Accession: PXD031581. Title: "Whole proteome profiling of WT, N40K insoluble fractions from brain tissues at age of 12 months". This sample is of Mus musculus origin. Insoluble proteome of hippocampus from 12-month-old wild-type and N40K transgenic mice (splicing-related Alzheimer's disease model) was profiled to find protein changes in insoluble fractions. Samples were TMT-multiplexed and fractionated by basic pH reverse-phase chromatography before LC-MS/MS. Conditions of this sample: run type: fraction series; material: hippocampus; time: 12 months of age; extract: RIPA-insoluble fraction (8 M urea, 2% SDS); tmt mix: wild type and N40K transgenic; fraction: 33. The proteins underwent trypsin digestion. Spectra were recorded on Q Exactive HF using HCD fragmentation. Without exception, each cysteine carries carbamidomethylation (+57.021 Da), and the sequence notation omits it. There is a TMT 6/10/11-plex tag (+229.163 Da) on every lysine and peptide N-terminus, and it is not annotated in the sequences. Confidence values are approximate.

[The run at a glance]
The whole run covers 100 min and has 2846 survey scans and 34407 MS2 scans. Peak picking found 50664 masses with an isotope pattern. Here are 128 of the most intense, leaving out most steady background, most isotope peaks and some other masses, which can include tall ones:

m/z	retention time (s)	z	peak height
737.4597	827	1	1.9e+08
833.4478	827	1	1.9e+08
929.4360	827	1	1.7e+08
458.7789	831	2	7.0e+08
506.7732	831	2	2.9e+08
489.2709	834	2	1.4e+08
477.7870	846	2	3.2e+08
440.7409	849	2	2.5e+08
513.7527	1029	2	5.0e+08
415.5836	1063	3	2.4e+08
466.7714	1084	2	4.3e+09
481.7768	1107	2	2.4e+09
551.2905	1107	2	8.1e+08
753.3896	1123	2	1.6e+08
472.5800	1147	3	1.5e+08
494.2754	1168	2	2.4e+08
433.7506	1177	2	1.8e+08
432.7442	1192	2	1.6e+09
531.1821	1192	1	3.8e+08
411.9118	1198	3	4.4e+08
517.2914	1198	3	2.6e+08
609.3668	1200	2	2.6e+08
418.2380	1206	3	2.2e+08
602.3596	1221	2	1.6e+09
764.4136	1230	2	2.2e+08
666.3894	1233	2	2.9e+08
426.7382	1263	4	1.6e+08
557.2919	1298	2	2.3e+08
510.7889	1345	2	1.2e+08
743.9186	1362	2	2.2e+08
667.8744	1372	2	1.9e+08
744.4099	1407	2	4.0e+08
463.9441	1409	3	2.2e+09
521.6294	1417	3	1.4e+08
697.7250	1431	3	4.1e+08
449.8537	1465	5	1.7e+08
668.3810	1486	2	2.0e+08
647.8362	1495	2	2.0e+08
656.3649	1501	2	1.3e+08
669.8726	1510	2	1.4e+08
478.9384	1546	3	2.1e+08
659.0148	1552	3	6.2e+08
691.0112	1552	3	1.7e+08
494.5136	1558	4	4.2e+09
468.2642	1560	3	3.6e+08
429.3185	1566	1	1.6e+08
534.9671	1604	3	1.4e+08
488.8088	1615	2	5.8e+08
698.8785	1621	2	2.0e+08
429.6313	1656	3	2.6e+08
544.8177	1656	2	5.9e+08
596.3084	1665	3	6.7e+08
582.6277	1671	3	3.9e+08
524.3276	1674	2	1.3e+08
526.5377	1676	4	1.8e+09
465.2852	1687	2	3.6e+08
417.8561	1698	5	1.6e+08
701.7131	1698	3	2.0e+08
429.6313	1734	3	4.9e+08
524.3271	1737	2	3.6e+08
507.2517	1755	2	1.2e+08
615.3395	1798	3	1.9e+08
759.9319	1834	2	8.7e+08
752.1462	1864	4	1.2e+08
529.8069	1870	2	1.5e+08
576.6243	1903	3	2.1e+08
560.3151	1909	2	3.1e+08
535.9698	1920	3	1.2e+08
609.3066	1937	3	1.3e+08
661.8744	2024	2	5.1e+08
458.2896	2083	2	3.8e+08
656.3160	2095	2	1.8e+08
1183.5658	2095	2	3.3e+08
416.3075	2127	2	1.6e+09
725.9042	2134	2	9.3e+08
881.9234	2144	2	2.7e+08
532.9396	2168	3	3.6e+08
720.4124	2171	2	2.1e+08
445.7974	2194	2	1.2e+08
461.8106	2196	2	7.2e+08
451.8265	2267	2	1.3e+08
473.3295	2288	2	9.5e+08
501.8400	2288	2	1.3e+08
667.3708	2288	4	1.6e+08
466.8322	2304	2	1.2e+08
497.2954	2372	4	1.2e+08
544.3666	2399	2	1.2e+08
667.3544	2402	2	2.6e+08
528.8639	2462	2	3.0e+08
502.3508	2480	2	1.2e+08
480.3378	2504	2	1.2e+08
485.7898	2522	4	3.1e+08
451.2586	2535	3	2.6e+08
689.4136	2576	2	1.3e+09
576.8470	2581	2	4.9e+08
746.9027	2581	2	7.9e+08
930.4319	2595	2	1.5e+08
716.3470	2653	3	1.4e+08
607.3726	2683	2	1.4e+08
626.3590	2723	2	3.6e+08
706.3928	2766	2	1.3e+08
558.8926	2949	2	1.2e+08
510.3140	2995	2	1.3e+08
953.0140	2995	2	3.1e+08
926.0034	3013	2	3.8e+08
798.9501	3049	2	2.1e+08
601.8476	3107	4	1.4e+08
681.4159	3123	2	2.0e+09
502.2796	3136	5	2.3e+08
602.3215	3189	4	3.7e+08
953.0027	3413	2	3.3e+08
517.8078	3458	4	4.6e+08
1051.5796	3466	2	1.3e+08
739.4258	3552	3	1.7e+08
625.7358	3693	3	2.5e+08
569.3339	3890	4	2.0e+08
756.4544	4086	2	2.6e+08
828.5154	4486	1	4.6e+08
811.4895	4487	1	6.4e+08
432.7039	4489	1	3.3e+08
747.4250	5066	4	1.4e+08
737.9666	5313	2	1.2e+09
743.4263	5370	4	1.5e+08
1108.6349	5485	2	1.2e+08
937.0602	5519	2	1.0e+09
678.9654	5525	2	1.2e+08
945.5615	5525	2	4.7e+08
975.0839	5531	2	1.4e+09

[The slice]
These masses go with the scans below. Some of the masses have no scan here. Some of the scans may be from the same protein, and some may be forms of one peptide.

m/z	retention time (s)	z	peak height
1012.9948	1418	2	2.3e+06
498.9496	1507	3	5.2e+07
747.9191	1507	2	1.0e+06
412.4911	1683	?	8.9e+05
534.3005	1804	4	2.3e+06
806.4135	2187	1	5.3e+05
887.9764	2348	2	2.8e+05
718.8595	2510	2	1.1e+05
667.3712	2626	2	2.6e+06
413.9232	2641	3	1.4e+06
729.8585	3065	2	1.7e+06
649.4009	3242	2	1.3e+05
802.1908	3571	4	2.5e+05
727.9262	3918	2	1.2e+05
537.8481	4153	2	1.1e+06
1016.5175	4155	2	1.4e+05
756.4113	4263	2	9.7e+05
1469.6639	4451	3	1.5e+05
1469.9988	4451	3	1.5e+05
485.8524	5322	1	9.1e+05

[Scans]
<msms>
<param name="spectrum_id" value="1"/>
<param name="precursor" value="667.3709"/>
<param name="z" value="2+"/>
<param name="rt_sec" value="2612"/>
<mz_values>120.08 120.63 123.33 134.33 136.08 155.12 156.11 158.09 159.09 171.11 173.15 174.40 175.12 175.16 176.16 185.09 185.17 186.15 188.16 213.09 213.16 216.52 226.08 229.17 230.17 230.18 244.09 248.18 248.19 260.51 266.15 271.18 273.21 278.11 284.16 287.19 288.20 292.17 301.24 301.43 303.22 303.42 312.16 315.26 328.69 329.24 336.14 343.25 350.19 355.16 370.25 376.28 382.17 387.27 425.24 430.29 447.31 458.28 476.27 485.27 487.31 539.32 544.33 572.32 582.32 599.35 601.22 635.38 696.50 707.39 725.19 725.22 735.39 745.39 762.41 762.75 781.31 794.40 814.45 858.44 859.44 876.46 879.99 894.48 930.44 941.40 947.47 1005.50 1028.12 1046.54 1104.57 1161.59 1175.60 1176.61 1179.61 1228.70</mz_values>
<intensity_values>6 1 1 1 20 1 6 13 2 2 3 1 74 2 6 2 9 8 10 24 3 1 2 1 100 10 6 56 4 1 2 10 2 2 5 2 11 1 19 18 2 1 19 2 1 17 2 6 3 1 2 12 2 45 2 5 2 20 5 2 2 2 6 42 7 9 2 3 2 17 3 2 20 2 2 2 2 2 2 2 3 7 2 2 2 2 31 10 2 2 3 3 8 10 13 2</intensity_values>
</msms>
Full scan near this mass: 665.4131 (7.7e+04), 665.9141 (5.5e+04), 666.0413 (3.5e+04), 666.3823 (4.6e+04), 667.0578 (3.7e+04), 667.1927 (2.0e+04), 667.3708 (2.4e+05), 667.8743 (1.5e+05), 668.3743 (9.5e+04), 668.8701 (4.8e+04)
Ranked matches:
- VENYPDVIR, high, 99%
Source protein: Exportin-7 (Xpo7, Q9EPK7)
Labelled peaks: Y immonium = 136.08, y1-NH3+ = 158.09, y1+ = 175.12, internal PD-CO = 185.09, internal VI-CO = 185.17, internal PD = 213.09, internal VI = 213.16, internal EN-H2O = 226.08, intact tag = 230.17, internal EN = 244.09, y2-NH3+ = 271.18, internal NY = 278.11, y2+ = 288.20, a1+ = 301.24, internal PDV = 312.16, b1+ = 329.24, y3-NH3+ = 370.25, y3+ = 387.27, internal PDVI = 425.24, a2+ = 430.29, b2+ = 458.28, y4-NH3+ = 485.27, a3+ = 544.33, b3+ = 572.32, y5-NH3+ = 582.32, y5+ = 599.35, a4+ = 707.39, b4+ = 735.39, y6-NH3+ = 745.39, y6+ = 762.41, y7-H2O+ = 858.44, y7-NH3+ = 859.44, y7+ = 876.46, b6-NH3+ = 930.44, b6+ = 947.47, y8+ = 1005.50, b7+ = 1046.54

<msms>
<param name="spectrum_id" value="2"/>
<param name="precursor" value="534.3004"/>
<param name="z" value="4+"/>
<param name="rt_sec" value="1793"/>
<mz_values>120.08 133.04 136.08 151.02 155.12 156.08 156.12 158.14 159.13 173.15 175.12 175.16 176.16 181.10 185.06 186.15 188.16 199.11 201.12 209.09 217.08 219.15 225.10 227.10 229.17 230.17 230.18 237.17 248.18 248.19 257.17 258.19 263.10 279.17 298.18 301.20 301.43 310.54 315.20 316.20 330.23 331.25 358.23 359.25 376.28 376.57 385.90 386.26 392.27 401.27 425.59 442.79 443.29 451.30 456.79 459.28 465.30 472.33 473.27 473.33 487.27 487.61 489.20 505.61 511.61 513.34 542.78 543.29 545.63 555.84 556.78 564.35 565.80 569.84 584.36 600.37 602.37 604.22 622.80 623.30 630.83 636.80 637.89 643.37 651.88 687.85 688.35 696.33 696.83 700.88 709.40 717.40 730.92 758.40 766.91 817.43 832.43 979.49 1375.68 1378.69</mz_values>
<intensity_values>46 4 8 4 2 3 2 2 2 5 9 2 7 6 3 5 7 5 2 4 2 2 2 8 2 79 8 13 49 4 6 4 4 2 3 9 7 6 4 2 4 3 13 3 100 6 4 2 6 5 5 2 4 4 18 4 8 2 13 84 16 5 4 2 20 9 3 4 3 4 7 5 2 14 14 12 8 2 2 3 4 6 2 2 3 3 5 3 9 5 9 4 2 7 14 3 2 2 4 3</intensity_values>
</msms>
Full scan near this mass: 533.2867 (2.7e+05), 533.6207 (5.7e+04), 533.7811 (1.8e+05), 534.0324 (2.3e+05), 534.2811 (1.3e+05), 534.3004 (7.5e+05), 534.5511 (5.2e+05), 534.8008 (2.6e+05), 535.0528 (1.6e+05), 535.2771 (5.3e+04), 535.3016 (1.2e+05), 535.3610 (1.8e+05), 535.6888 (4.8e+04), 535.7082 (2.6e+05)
Ranked matches:
- GRKEPEFDDEPK, high, 99%
Source protein: Thyroid hormone receptor-associated protein 3 (Thrap3, Q569Z6)
Labelled peaks: F immonium = 120.08, internal EP-CO = 199.11, internal EP-H2O = 209.09, internal EP = 227.10, intact tag = 230.17, y2++ = 237.17, internal FD = 263.10, b4+++ = 310.54, y1-NH3+ = 359.25, y1+ = 376.28, b6+++ = 385.90, b3-NH3++ = 392.27, b2+ = 443.29, b4-NH3++ = 456.79, b4++ = 465.30, b8+++ = 473.27, y2+ = 473.33, internal PEFD = 489.20, b9+++ = 511.61, b6-NH3++ = 569.84, y3-H2O+ = 584.36, y3+ = 602.37, internal PEFDD = 604.22, b7-NH3++ = 643.37, b7++ = 651.88, b8-NH3++ = 700.88, b8++ = 709.40, y4+ = 717.40, b9-NH3++ = 758.40, b9++ = 766.91, y5+ = 832.43, y6+ = 979.49

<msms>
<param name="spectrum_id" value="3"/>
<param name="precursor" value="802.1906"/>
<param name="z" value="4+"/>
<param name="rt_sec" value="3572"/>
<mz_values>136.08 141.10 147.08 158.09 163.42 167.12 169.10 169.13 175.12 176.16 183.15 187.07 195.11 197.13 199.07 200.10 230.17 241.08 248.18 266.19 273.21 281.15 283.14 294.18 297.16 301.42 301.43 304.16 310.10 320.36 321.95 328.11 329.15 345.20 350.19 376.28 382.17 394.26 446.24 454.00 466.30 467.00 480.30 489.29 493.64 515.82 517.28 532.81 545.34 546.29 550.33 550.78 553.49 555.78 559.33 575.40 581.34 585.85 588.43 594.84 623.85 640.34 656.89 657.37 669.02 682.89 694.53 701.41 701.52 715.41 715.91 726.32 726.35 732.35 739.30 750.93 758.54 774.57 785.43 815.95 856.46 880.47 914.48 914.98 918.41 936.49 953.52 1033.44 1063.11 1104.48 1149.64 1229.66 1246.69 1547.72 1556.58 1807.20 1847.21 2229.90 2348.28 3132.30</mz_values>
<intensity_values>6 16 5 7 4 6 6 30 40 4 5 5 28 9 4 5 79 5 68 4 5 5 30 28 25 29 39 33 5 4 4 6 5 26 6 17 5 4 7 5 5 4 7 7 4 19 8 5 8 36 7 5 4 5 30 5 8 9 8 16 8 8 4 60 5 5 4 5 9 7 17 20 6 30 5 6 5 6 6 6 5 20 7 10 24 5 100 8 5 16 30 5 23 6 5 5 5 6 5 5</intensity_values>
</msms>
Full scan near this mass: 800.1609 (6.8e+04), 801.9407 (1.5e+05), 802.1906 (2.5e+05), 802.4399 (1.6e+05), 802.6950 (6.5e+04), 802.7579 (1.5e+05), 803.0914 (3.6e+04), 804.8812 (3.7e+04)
Ranked matches:
- DTAPARPLHLQAEESLPPVPAQPGQLSR picked at isotope +1, fairly high, 85%
Source protein: Pleckstrin homology domain-containing family O member 1 (Plekho1, Q9JIY0)
Labelled peaks: y1-NH3+ = 158.09, y1+ = 175.12, intact tag = 230.17, internal QPG = 283.14, internal PPV = 294.18, internal PAQ = 297.16, internal QAE = 329.15, b1+ = 345.20, b2+ = 446.24, a3+ = 489.29, b3+ = 517.28, b9++ = 594.84, y12++ = 623.85, y6-NH3+ = 640.34, y6+ = 657.37, b11++ = 715.41, b11++ isotope = 715.91, b12++ = 750.93, y7+ = 785.43, y8+ = 856.46, b15-H2O++ = 914.48, b15-NH3++ = 914.98, y9-NH3+ = 936.49, y9+ = 953.52, y11+ = 1149.64, y12-NH3+ = 1229.66, y12+ = 1246.69

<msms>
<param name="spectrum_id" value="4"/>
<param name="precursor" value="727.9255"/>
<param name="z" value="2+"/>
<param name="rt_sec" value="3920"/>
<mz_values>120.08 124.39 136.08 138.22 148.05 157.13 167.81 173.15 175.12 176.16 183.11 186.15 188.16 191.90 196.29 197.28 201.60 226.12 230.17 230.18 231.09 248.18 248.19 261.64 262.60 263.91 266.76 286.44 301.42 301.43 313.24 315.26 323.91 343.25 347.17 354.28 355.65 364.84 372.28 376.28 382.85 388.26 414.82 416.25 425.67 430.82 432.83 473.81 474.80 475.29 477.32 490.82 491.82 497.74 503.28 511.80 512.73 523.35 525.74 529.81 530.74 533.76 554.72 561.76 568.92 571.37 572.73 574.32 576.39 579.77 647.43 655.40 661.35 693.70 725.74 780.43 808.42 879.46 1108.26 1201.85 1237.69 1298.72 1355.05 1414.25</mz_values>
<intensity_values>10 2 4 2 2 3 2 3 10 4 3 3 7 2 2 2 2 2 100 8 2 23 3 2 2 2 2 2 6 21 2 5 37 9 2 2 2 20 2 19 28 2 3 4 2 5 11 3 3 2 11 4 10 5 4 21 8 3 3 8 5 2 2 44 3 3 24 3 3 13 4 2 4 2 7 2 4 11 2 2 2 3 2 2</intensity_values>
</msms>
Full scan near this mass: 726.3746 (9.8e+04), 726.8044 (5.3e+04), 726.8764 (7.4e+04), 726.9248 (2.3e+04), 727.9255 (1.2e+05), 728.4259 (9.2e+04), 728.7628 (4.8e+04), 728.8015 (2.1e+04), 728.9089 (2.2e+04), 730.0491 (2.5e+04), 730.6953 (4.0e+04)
Ranked matches:
- WSASFAVTK, fairly high, 90%
Source protein: Cochlin (Coch, Q62507)
Labelled peaks: F immonium = 120.08, intact tag = 230.17, y1+ = 376.28, a1+ = 388.26, b1+ = 416.25, a2+ = 475.29, y2+ = 477.32, b2+ = 503.28, b3+ = 574.32, y3+ = 576.39, y4+ = 647.43, b4+ = 661.35, a5+ = 780.43, b5+ = 808.42, b6+ = 879.46

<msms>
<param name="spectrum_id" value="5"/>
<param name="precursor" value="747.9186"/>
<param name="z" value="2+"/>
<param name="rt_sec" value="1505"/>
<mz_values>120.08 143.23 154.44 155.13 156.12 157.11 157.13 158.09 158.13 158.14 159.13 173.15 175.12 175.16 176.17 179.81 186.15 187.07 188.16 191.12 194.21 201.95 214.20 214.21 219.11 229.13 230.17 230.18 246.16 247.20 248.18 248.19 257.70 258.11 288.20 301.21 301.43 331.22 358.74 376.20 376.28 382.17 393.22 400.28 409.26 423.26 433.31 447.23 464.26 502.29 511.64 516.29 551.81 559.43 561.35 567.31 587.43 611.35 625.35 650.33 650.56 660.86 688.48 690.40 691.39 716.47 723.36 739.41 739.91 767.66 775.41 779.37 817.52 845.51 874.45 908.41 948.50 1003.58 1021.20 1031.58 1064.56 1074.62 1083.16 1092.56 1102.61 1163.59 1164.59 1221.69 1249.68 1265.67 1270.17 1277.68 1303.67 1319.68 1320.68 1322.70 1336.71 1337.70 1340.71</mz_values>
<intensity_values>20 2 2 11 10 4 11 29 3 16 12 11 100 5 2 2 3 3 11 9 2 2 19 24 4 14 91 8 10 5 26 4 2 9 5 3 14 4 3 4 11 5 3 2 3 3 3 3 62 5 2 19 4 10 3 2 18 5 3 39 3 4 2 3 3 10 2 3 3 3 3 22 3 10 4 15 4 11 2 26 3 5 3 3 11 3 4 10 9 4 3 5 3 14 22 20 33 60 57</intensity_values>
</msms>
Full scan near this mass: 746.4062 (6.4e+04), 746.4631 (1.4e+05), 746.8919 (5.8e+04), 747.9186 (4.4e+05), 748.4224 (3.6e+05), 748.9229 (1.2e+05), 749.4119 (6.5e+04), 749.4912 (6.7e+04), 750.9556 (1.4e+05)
Ranked matches:
- KEEGEAFAR, high, 99%
Source protein: Ras-related protein Rab-2A (Rab2a, P53994)
Labelled peaks: F immonium = 120.08, y1-H2O+ = 157.11, y1-NH3+ = 158.09, y1+ = 175.12, y2-NH3+ = 229.13, intact tag = 230.17, y2+ = 246.16, internal GEA = 258.11, y3-NH3+ = 376.20, y3+ = 393.22, y4-NH3+ = 447.23, y4+ = 464.26, b5++ = 516.29, b6++ = 551.81, a1+ = 559.43, b1+ = 587.43, b7++ = 625.35, y6+ = 650.33, b8++ = 660.86, a2+ = 688.48, b2+ = 716.47, parent-NH3++ = 739.41, parent-NH3++ isotope = 739.91, y7+ = 779.37, a3+ = 817.52, b3+ = 845.51, y8+ = 908.41, a5+ = 1003.58, b5+ = 1031.58, a6+ = 1074.62, b6+ = 1102.61, a7+ = 1221.69, b7+ = 1249.68

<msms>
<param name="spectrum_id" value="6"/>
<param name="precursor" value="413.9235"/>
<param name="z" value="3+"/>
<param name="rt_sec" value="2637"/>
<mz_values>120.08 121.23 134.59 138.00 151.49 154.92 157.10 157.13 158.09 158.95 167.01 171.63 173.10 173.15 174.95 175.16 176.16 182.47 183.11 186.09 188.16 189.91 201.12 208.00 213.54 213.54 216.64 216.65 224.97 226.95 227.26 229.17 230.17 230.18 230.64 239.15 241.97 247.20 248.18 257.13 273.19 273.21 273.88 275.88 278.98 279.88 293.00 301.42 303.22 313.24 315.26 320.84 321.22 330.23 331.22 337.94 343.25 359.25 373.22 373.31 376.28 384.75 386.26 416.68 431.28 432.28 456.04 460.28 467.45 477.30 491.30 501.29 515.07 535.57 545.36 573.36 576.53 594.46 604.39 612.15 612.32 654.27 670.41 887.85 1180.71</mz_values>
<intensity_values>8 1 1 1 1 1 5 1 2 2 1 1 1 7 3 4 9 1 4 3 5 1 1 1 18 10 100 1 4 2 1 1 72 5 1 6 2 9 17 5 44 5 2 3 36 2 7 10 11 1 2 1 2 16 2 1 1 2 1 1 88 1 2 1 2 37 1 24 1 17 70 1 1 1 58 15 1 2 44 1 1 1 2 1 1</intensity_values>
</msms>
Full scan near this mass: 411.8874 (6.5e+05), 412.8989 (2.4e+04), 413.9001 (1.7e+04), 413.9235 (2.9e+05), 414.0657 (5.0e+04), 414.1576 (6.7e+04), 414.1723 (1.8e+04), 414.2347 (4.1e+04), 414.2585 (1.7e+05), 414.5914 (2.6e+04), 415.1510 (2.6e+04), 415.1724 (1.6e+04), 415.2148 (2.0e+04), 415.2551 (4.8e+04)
Ranked matches: no confident match

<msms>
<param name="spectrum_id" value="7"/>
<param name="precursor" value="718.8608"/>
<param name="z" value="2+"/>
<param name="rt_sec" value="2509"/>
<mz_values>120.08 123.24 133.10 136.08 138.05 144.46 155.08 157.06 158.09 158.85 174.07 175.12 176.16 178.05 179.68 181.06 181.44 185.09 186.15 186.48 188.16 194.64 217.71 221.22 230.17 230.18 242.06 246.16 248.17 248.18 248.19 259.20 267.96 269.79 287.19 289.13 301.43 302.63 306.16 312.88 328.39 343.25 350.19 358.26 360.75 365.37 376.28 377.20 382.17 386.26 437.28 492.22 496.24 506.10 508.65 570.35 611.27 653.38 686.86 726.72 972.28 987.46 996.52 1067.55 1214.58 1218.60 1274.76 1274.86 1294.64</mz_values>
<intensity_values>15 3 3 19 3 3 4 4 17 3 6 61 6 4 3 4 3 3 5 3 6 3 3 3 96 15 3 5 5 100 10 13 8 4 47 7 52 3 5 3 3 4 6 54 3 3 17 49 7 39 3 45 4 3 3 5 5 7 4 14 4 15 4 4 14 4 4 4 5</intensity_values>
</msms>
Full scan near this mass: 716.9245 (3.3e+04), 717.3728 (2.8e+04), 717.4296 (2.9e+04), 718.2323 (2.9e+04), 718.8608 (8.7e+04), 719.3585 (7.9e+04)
Ranked matches:
- GVPSM[+15.9949]LDDAMR, high, 99%
Source protein: Matrix metalloproteinase-17 (Mmp17, Q9R0S3)
Labelled peaks: y1-NH3+ = 158.09, y1+ = 175.12, intact tag = 230.17, a1+ = 259.20, b1+ = 287.19, y2-NH3+ = 289.13, y2+ = 306.16, a2+ = 358.26, y3+ = 377.20, b2+ = 386.26, y4+ = 492.22, b4+ = 570.35, b5-CH4SO+ = 653.38, parent-CH4SO++ = 686.86, y9-CH4SO+ = 987.46, b8-CH4SO+ = 996.52, b9-CH4SO+ = 1067.55

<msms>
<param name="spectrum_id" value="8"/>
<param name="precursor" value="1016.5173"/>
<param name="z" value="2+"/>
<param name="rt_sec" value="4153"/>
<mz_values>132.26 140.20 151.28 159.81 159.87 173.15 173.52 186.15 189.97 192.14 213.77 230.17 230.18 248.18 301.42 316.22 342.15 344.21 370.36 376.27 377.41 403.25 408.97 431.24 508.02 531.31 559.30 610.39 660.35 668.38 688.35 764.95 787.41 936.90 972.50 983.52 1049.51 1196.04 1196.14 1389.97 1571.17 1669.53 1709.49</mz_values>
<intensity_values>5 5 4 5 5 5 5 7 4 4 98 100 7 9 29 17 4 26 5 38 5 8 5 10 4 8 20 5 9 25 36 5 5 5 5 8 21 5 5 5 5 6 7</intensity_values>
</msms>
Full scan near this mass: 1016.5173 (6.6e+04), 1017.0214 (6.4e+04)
Ranked matches:
- NSQEVFDLSDYEK, high, 99%
Source protein: Pleckstrin homology domain-containing family O member 1 (Plekho1, Q9JIY0)
Labelled peaks: intact tag = 230.17, a1+ = 316.22, b1+ = 344.21, y1+ = 376.27, a2+ = 403.25, b2+ = 431.24, a3+ = 531.31, b3+ = 559.30, a4+ = 660.35, y3+ = 668.38, b4+ = 688.35, b5+ = 787.41, y6+ = 983.52, b7+ = 1049.51

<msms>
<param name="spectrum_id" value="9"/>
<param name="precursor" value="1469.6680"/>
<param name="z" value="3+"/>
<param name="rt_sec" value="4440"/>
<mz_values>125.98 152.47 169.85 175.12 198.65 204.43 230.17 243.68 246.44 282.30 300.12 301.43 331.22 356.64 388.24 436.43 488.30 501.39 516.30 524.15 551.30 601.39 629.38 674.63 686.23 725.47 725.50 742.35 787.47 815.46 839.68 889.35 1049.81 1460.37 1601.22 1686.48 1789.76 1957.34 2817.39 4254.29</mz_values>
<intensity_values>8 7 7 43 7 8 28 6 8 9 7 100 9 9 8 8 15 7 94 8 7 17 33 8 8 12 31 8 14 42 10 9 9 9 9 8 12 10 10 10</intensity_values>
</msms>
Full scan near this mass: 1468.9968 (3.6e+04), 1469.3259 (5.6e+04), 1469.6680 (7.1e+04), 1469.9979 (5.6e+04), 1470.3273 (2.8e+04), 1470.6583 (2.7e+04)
Ranked matches:
- TGQIWPSDGDSTFQGEADSSFGTPPGYGCAADQAEEQRR picked at isotope +2, low, 55%
Source protein: Breakpoint cluster region protein (Bcr, Q6PAJ1), if the peptide is right
Labelled peaks: y1+ = 175.12, intact tag = 230.17, internal PSD = 300.12, b1+ = 331.22, b2+ = 388.24, a3+ = 488.30, b3+ = 516.30, a4+ = 601.39, b4+ = 629.38, a5+ = 787.47, b5+ = 815.46

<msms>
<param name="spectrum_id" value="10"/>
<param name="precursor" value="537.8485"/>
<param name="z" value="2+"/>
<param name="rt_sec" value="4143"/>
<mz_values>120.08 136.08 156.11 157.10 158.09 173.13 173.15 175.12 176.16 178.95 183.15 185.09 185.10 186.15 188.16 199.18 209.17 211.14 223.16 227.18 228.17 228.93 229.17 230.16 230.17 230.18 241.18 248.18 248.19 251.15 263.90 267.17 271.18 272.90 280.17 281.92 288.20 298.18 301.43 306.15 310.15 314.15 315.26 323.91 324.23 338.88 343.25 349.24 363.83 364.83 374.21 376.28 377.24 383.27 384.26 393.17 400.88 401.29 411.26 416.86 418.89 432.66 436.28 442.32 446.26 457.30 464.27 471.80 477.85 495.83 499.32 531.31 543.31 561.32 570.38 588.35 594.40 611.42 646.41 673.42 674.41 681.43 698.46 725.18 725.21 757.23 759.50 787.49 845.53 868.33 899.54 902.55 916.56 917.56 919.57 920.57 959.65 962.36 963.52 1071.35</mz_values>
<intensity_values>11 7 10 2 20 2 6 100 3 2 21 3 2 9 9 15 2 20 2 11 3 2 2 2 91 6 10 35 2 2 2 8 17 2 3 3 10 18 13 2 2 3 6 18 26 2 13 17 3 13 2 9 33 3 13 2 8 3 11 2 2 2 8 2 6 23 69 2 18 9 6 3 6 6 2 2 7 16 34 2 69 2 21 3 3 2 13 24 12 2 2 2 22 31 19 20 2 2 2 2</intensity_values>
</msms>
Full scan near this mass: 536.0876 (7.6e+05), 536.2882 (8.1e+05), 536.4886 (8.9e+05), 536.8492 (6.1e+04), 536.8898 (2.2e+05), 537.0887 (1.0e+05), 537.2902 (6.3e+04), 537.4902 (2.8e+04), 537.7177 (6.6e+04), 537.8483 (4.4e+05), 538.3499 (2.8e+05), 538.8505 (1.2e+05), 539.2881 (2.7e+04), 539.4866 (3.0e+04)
Ranked matches:
- FSPILIR, high, 99%
Source protein: Vacuolar protein sorting-associated protein 18 homolog (Vps18, Q8R307)
Labelled peaks: F immonium = 120.08, y1-NH3+ = 158.09, y1+ = 175.12, intact tag = 230.17, y2-NH3+ = 271.18, internal SPI-H2O = 280.17, y2+ = 288.20, internal SPI = 298.18, internal PIL = 324.23, a1+ = 349.24, b1+ = 377.24, y3-NH3+ = 384.26, y3+ = 401.29, internal SPIL = 411.26, a2+ = 436.28, b2-H2O+ = 446.26, b2+ = 464.27, b3-H2O+ = 543.31, b3+ = 561.32, y5-NH3+ = 594.40, y5+ = 611.42, a4+ = 646.41, b4+ = 674.41, y6-NH3+ = 681.43, y6+ = 698.46, a5+ = 759.50, b5+ = 787.49

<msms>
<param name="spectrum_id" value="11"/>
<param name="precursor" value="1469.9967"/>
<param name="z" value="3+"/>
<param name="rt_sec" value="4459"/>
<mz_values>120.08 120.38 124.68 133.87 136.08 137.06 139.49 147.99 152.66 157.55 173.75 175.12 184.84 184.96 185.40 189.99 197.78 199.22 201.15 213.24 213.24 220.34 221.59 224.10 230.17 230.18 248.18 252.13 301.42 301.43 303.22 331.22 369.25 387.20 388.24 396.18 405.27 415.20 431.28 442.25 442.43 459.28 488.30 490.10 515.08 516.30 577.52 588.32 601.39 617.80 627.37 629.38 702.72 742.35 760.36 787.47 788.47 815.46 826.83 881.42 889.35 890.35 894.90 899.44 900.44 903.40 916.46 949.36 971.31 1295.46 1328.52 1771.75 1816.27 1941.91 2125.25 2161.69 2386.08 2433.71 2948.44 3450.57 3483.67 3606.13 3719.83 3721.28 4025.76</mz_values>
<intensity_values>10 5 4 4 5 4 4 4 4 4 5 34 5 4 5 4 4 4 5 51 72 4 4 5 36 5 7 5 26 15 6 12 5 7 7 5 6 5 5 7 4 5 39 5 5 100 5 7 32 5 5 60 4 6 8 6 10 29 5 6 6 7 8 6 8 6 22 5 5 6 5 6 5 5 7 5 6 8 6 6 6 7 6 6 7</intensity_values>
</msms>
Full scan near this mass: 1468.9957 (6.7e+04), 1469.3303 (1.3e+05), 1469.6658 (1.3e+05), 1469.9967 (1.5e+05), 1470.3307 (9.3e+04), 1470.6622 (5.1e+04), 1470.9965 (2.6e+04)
Ranked matches:
- TGQIWPSDGDSTFQGEADSSFGTPPGYGCAADQAEEQRR picked at isotope +3, low, 60%
Source protein: Breakpoint cluster region protein (Bcr, Q6PAJ1), if the peptide is right
Labelled peaks: F immonium = 120.08, Y immonium = 136.08, y1+ = 175.12, intact tag = 230.17, internal PPG = 252.13, a1+ = 303.22, b1+ = 331.22, b2+ = 388.24, internal PPGY = 415.20, y3-NH3+ = 442.25, y3+ = 459.28, a3+ = 488.30, b3+ = 516.30, y4+ = 588.32, a4+ = 601.39, b4+ = 629.38, a5+ = 787.47, a5+ isotope = 788.47, b5+ = 815.46, y7-NH3+ = 899.44, y7-NH3+ isotope = 900.44, y7+ = 916.46

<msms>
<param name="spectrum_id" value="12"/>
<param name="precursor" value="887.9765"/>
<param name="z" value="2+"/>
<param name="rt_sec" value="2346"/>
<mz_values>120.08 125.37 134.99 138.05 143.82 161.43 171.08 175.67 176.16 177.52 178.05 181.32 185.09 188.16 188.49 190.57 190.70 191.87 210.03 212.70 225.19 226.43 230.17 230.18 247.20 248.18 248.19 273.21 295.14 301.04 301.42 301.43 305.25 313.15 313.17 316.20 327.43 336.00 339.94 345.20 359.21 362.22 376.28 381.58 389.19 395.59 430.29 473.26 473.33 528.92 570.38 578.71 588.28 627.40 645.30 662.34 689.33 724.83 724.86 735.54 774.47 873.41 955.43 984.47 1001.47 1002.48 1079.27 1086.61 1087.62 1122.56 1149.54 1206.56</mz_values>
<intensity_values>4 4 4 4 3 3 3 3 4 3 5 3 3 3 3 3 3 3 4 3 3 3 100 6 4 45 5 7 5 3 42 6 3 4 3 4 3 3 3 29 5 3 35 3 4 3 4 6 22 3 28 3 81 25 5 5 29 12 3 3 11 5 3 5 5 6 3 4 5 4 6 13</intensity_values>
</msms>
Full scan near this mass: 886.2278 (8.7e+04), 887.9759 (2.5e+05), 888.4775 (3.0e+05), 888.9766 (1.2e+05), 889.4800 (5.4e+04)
Ranked matches:
- DQDTPSQFGPPK, high, 99%
Source protein: Gamma-tubulin complex component 5 (Tubgcp5, Q8BKN5)
Labelled peaks: F immonium = 120.08, internal PS = 185.09, intact tag = 230.17, internal PSQ-H2O = 295.14, internal PSQ = 313.15, b1+ = 345.20, y1+ = 376.28, b2+ = 473.26, y2+ = 473.33, y3+ = 570.38, b3+ = 588.28, y4+ = 627.40, b4+ = 689.33, y5+ = 774.47, b6+ = 873.41, b7+ = 1001.47, b7+ isotope = 1002.48, y8+ = 1086.61, y8+ isotope = 1087.62

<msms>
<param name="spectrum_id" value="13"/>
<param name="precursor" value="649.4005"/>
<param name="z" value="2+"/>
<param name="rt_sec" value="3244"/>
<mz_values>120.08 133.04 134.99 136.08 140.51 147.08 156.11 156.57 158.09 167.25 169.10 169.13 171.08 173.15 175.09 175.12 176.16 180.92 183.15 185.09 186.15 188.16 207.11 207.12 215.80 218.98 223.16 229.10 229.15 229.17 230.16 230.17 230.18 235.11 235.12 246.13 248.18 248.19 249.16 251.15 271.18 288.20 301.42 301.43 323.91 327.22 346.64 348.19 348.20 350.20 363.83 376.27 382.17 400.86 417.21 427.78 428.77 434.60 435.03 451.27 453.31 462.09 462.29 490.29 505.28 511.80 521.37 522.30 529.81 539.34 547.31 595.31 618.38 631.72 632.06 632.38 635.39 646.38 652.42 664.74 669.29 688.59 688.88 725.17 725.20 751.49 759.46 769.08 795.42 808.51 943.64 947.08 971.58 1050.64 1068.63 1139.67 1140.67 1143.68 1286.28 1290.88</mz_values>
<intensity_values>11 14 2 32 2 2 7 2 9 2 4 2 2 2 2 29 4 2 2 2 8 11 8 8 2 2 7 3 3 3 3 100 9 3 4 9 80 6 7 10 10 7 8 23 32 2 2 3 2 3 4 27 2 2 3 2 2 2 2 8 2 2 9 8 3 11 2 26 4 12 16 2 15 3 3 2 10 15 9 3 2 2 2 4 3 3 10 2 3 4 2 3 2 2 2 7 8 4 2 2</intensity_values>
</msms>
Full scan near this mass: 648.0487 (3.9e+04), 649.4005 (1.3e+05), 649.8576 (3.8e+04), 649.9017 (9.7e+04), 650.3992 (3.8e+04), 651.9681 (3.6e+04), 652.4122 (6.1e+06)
Ranked matches:
- PYGVLYK, high, 99%
Source protein: Ribosome production factor 2 homolog (Rpf2, Q9JJ80)
Labelled peaks: Y immonium = 136.08, intact tag = 230.17, b1+ = 327.22, y1+ = 376.27, a2+ = 462.29, b2+ = 490.29, y2+ = 539.34, b3+ = 547.31, a4+ = 618.38, b4+ = 646.38, y3+ = 652.42, y4+ = 751.49, b5+ = 759.46, y5+ = 808.51, y6+ = 971.58

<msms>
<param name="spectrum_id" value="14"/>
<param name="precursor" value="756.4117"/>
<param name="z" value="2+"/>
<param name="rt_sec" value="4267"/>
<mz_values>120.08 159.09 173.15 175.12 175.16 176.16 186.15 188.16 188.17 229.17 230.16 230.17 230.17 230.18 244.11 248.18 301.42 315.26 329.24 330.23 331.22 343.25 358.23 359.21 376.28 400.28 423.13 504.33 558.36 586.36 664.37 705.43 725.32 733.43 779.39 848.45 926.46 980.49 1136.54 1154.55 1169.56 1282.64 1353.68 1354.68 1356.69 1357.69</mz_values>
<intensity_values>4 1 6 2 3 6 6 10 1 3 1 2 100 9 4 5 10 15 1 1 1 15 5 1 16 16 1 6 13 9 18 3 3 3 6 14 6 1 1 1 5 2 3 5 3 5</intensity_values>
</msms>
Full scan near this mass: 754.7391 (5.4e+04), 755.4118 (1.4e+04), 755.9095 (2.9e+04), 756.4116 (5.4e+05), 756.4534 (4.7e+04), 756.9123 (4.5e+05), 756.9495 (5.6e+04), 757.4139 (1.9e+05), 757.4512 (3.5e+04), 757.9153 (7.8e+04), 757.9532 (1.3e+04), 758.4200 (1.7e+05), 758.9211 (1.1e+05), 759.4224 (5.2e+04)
Ranked matches:
- LGWFDCQK, high, 99%
Source protein: Exportin-7 (Xpo7, Q9EPK7)
Labelled peaks: F immonium = 120.08, W immonium = 159.09, intact tag = 230.17, internal GW = 244.11, a1+ = 315.26, b1+ = 343.25, y1+ = 376.28, b2+ = 400.28, internal FDC = 423.13, y2+ = 504.33, a3+ = 558.36, b3+ = 586.36, y3+ = 664.37, a4+ = 705.43, b4+ = 733.43, y4+ = 779.39, b5+ = 848.45, y5+ = 926.46, b7+ = 1136.54, y7+ = 1169.56

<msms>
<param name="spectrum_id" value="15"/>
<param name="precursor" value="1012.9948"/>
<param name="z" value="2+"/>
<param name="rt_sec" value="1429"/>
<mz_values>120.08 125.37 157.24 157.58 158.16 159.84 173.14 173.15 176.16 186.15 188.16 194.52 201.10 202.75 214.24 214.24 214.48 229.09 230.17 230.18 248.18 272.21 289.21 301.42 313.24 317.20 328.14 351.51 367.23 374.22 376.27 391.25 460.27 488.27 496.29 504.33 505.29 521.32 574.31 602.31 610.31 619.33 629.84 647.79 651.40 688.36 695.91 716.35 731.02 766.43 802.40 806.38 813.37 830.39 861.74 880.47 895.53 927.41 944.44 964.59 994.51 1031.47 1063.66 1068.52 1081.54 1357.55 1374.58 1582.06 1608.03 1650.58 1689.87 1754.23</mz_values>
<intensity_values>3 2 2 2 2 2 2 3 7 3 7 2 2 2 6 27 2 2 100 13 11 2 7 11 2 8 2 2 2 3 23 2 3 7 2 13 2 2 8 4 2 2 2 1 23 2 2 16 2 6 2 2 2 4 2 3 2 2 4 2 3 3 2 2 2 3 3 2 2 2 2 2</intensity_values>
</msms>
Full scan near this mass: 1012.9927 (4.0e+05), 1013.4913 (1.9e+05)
Ranked matches:
- SGNNNNNSNNDFQK, high, 99%
Source protein: Thyroid hormone receptor-associated protein 3 (Thrap3, Q569Z6)
Labelled peaks: F immonium = 120.08, intact tag = 230.17, a1+ = 289.21, b1+ = 317.20, b2+ = 374.22, y1+ = 376.27, a3+ = 460.27, b3+ = 488.27, y2+ = 504.33, a4+ = 574.31, b4+ = 602.31, y3+ = 651.40, a5+ = 688.36, b5+ = 716.35, y4+ = 766.43, a6+ = 802.40, b6-NH3+ = 813.37, b6+ = 830.39, y5+ = 880.47, b7-NH3+ = 927.41, b7+ = 944.44, y6+ = 994.51, b8+ = 1031.47, y7+ = 1081.54, b11-NH3+ = 1357.55, b11+ = 1374.58

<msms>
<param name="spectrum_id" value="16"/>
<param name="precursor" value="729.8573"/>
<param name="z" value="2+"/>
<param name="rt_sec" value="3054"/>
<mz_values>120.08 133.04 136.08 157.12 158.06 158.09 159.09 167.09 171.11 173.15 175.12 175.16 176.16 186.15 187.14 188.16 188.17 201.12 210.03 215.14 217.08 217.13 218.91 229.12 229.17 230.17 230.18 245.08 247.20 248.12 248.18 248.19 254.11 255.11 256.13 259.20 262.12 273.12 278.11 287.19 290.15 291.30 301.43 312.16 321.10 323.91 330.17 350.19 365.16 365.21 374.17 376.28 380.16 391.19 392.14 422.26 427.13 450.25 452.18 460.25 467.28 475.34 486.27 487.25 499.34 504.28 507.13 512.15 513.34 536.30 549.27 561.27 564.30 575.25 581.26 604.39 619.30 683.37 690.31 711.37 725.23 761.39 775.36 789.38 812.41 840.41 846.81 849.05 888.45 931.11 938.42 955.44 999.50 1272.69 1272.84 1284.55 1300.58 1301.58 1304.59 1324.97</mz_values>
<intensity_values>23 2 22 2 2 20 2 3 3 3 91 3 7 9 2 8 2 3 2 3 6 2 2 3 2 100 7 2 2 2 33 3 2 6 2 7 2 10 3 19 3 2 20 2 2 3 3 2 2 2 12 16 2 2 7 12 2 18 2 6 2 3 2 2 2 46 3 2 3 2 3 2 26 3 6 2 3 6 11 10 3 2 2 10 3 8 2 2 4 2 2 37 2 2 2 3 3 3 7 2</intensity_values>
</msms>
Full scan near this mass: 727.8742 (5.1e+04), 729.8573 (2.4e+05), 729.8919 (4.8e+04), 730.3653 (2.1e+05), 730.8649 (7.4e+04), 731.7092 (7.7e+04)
Ranked matches:
- GYNFEDLTDR, high, 99%
Source protein: WD repeat-containing protein 26 (Wdr26, Q8C6G8)
Labelled peaks: F immonium = 120.08, Y immonium = 136.08, y1-NH3+ = 158.09, y1+ = 175.12, internal LT-CO = 187.14, internal DL-CO = 201.12, internal LT = 215.14, internal TD = 217.08, internal DL = 229.12, intact tag = 230.17, internal ED = 245.08, a1+ = 259.20, internal NF = 262.12, y2-NH3+ = 273.12, internal YN = 278.11, b1+ = 287.19, y2+ = 290.15, internal DLT-H2O = 312.16, internal DLT = 330.17, y3-NH3+ = 374.17, y3+ = 391.19, internal FED = 392.14, a2+ = 422.26, b2+ = 450.25, y4-H2O+ = 486.27, y4-NH3+ = 487.25, y4+ = 504.28, a3+ = 536.30, b3+ = 564.30, y5+ = 619.30, a4+ = 683.37, b4+ = 711.37, a5+ = 812.41, b5+ = 840.41, b6-NH3+ = 938.42, b6+ = 955.44

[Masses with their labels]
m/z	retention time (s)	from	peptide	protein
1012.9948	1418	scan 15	SGNNNNNSNNDFQK	Thrap3
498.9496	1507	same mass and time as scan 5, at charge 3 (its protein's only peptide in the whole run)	KEEGEAFAR	Rab2a (rests on one peptide)
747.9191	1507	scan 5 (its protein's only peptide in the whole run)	KEEGEAFAR	Rab2a (rests on one peptide)
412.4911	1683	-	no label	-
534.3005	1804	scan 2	GRKEPEFDDEPK	Thrap3
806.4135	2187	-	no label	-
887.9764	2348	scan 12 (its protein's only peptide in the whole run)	DQDTPSQFGPPK	Tubgcp5 (rests on one peptide)
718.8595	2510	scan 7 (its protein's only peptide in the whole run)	GVPSM[+15.9949]LDDAMR	Mmp17 (rests on one peptide)
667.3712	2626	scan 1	VENYPDVIR	Xpo7
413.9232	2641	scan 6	no label	-
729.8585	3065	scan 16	GYNFEDLTDR	Wdr26
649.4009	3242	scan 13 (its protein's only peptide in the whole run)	PYGVLYK	Rpf2 (rests on one peptide)
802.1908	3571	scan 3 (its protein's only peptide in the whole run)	DTAPARPLHLQAEESLPPVPAQPGQLSR picked at isotope +1	Plekho1 (rests on one peptide)
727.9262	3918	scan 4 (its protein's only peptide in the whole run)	WSASFAVTK	Coch (rests on one peptide)
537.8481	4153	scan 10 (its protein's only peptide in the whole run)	FSPILIR	Vps18 (rests on one peptide)
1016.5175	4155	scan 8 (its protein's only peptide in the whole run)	NSQEVFDLSDYEK	Plekho1 (rests on one peptide)
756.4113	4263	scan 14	LGWFDCQK	Xpo7
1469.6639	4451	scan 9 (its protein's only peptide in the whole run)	TGQIWPSDGDSTFQGEADSSFGTPPGYGCAADQAEEQRR picked at isotope +2 (uncertain)	Bcr, if the peptide is right (rests on one peptide)
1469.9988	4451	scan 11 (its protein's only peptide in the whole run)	TGQIWPSDGDSTFQGEADSSFGTPPGYGCAADQAEEQRR picked at isotope +3 (uncertain)	Bcr, if the peptide is right (rests on one peptide)
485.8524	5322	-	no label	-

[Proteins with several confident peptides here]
- Scans 1 and 14: 2 peptides of Exportin-7 (Xpo7, Q9EPK7). These scans cover residues 118-125 and 349-357 of its 1087 residues.
- Scans 2 and 15: 2 peptides of Thyroid hormone receptor-associated protein 3 (Thrap3, Q569Z6). These scans cover residues 437-448 and 845-858 of its 951 residues.
- Scans 3 and 8: 2 peptides of Pleckstrin homology domain-containing family O member 1 (Plekho1, Q9JIY0). These scans cover residues 64-76 and 279-306 of its 408 residues.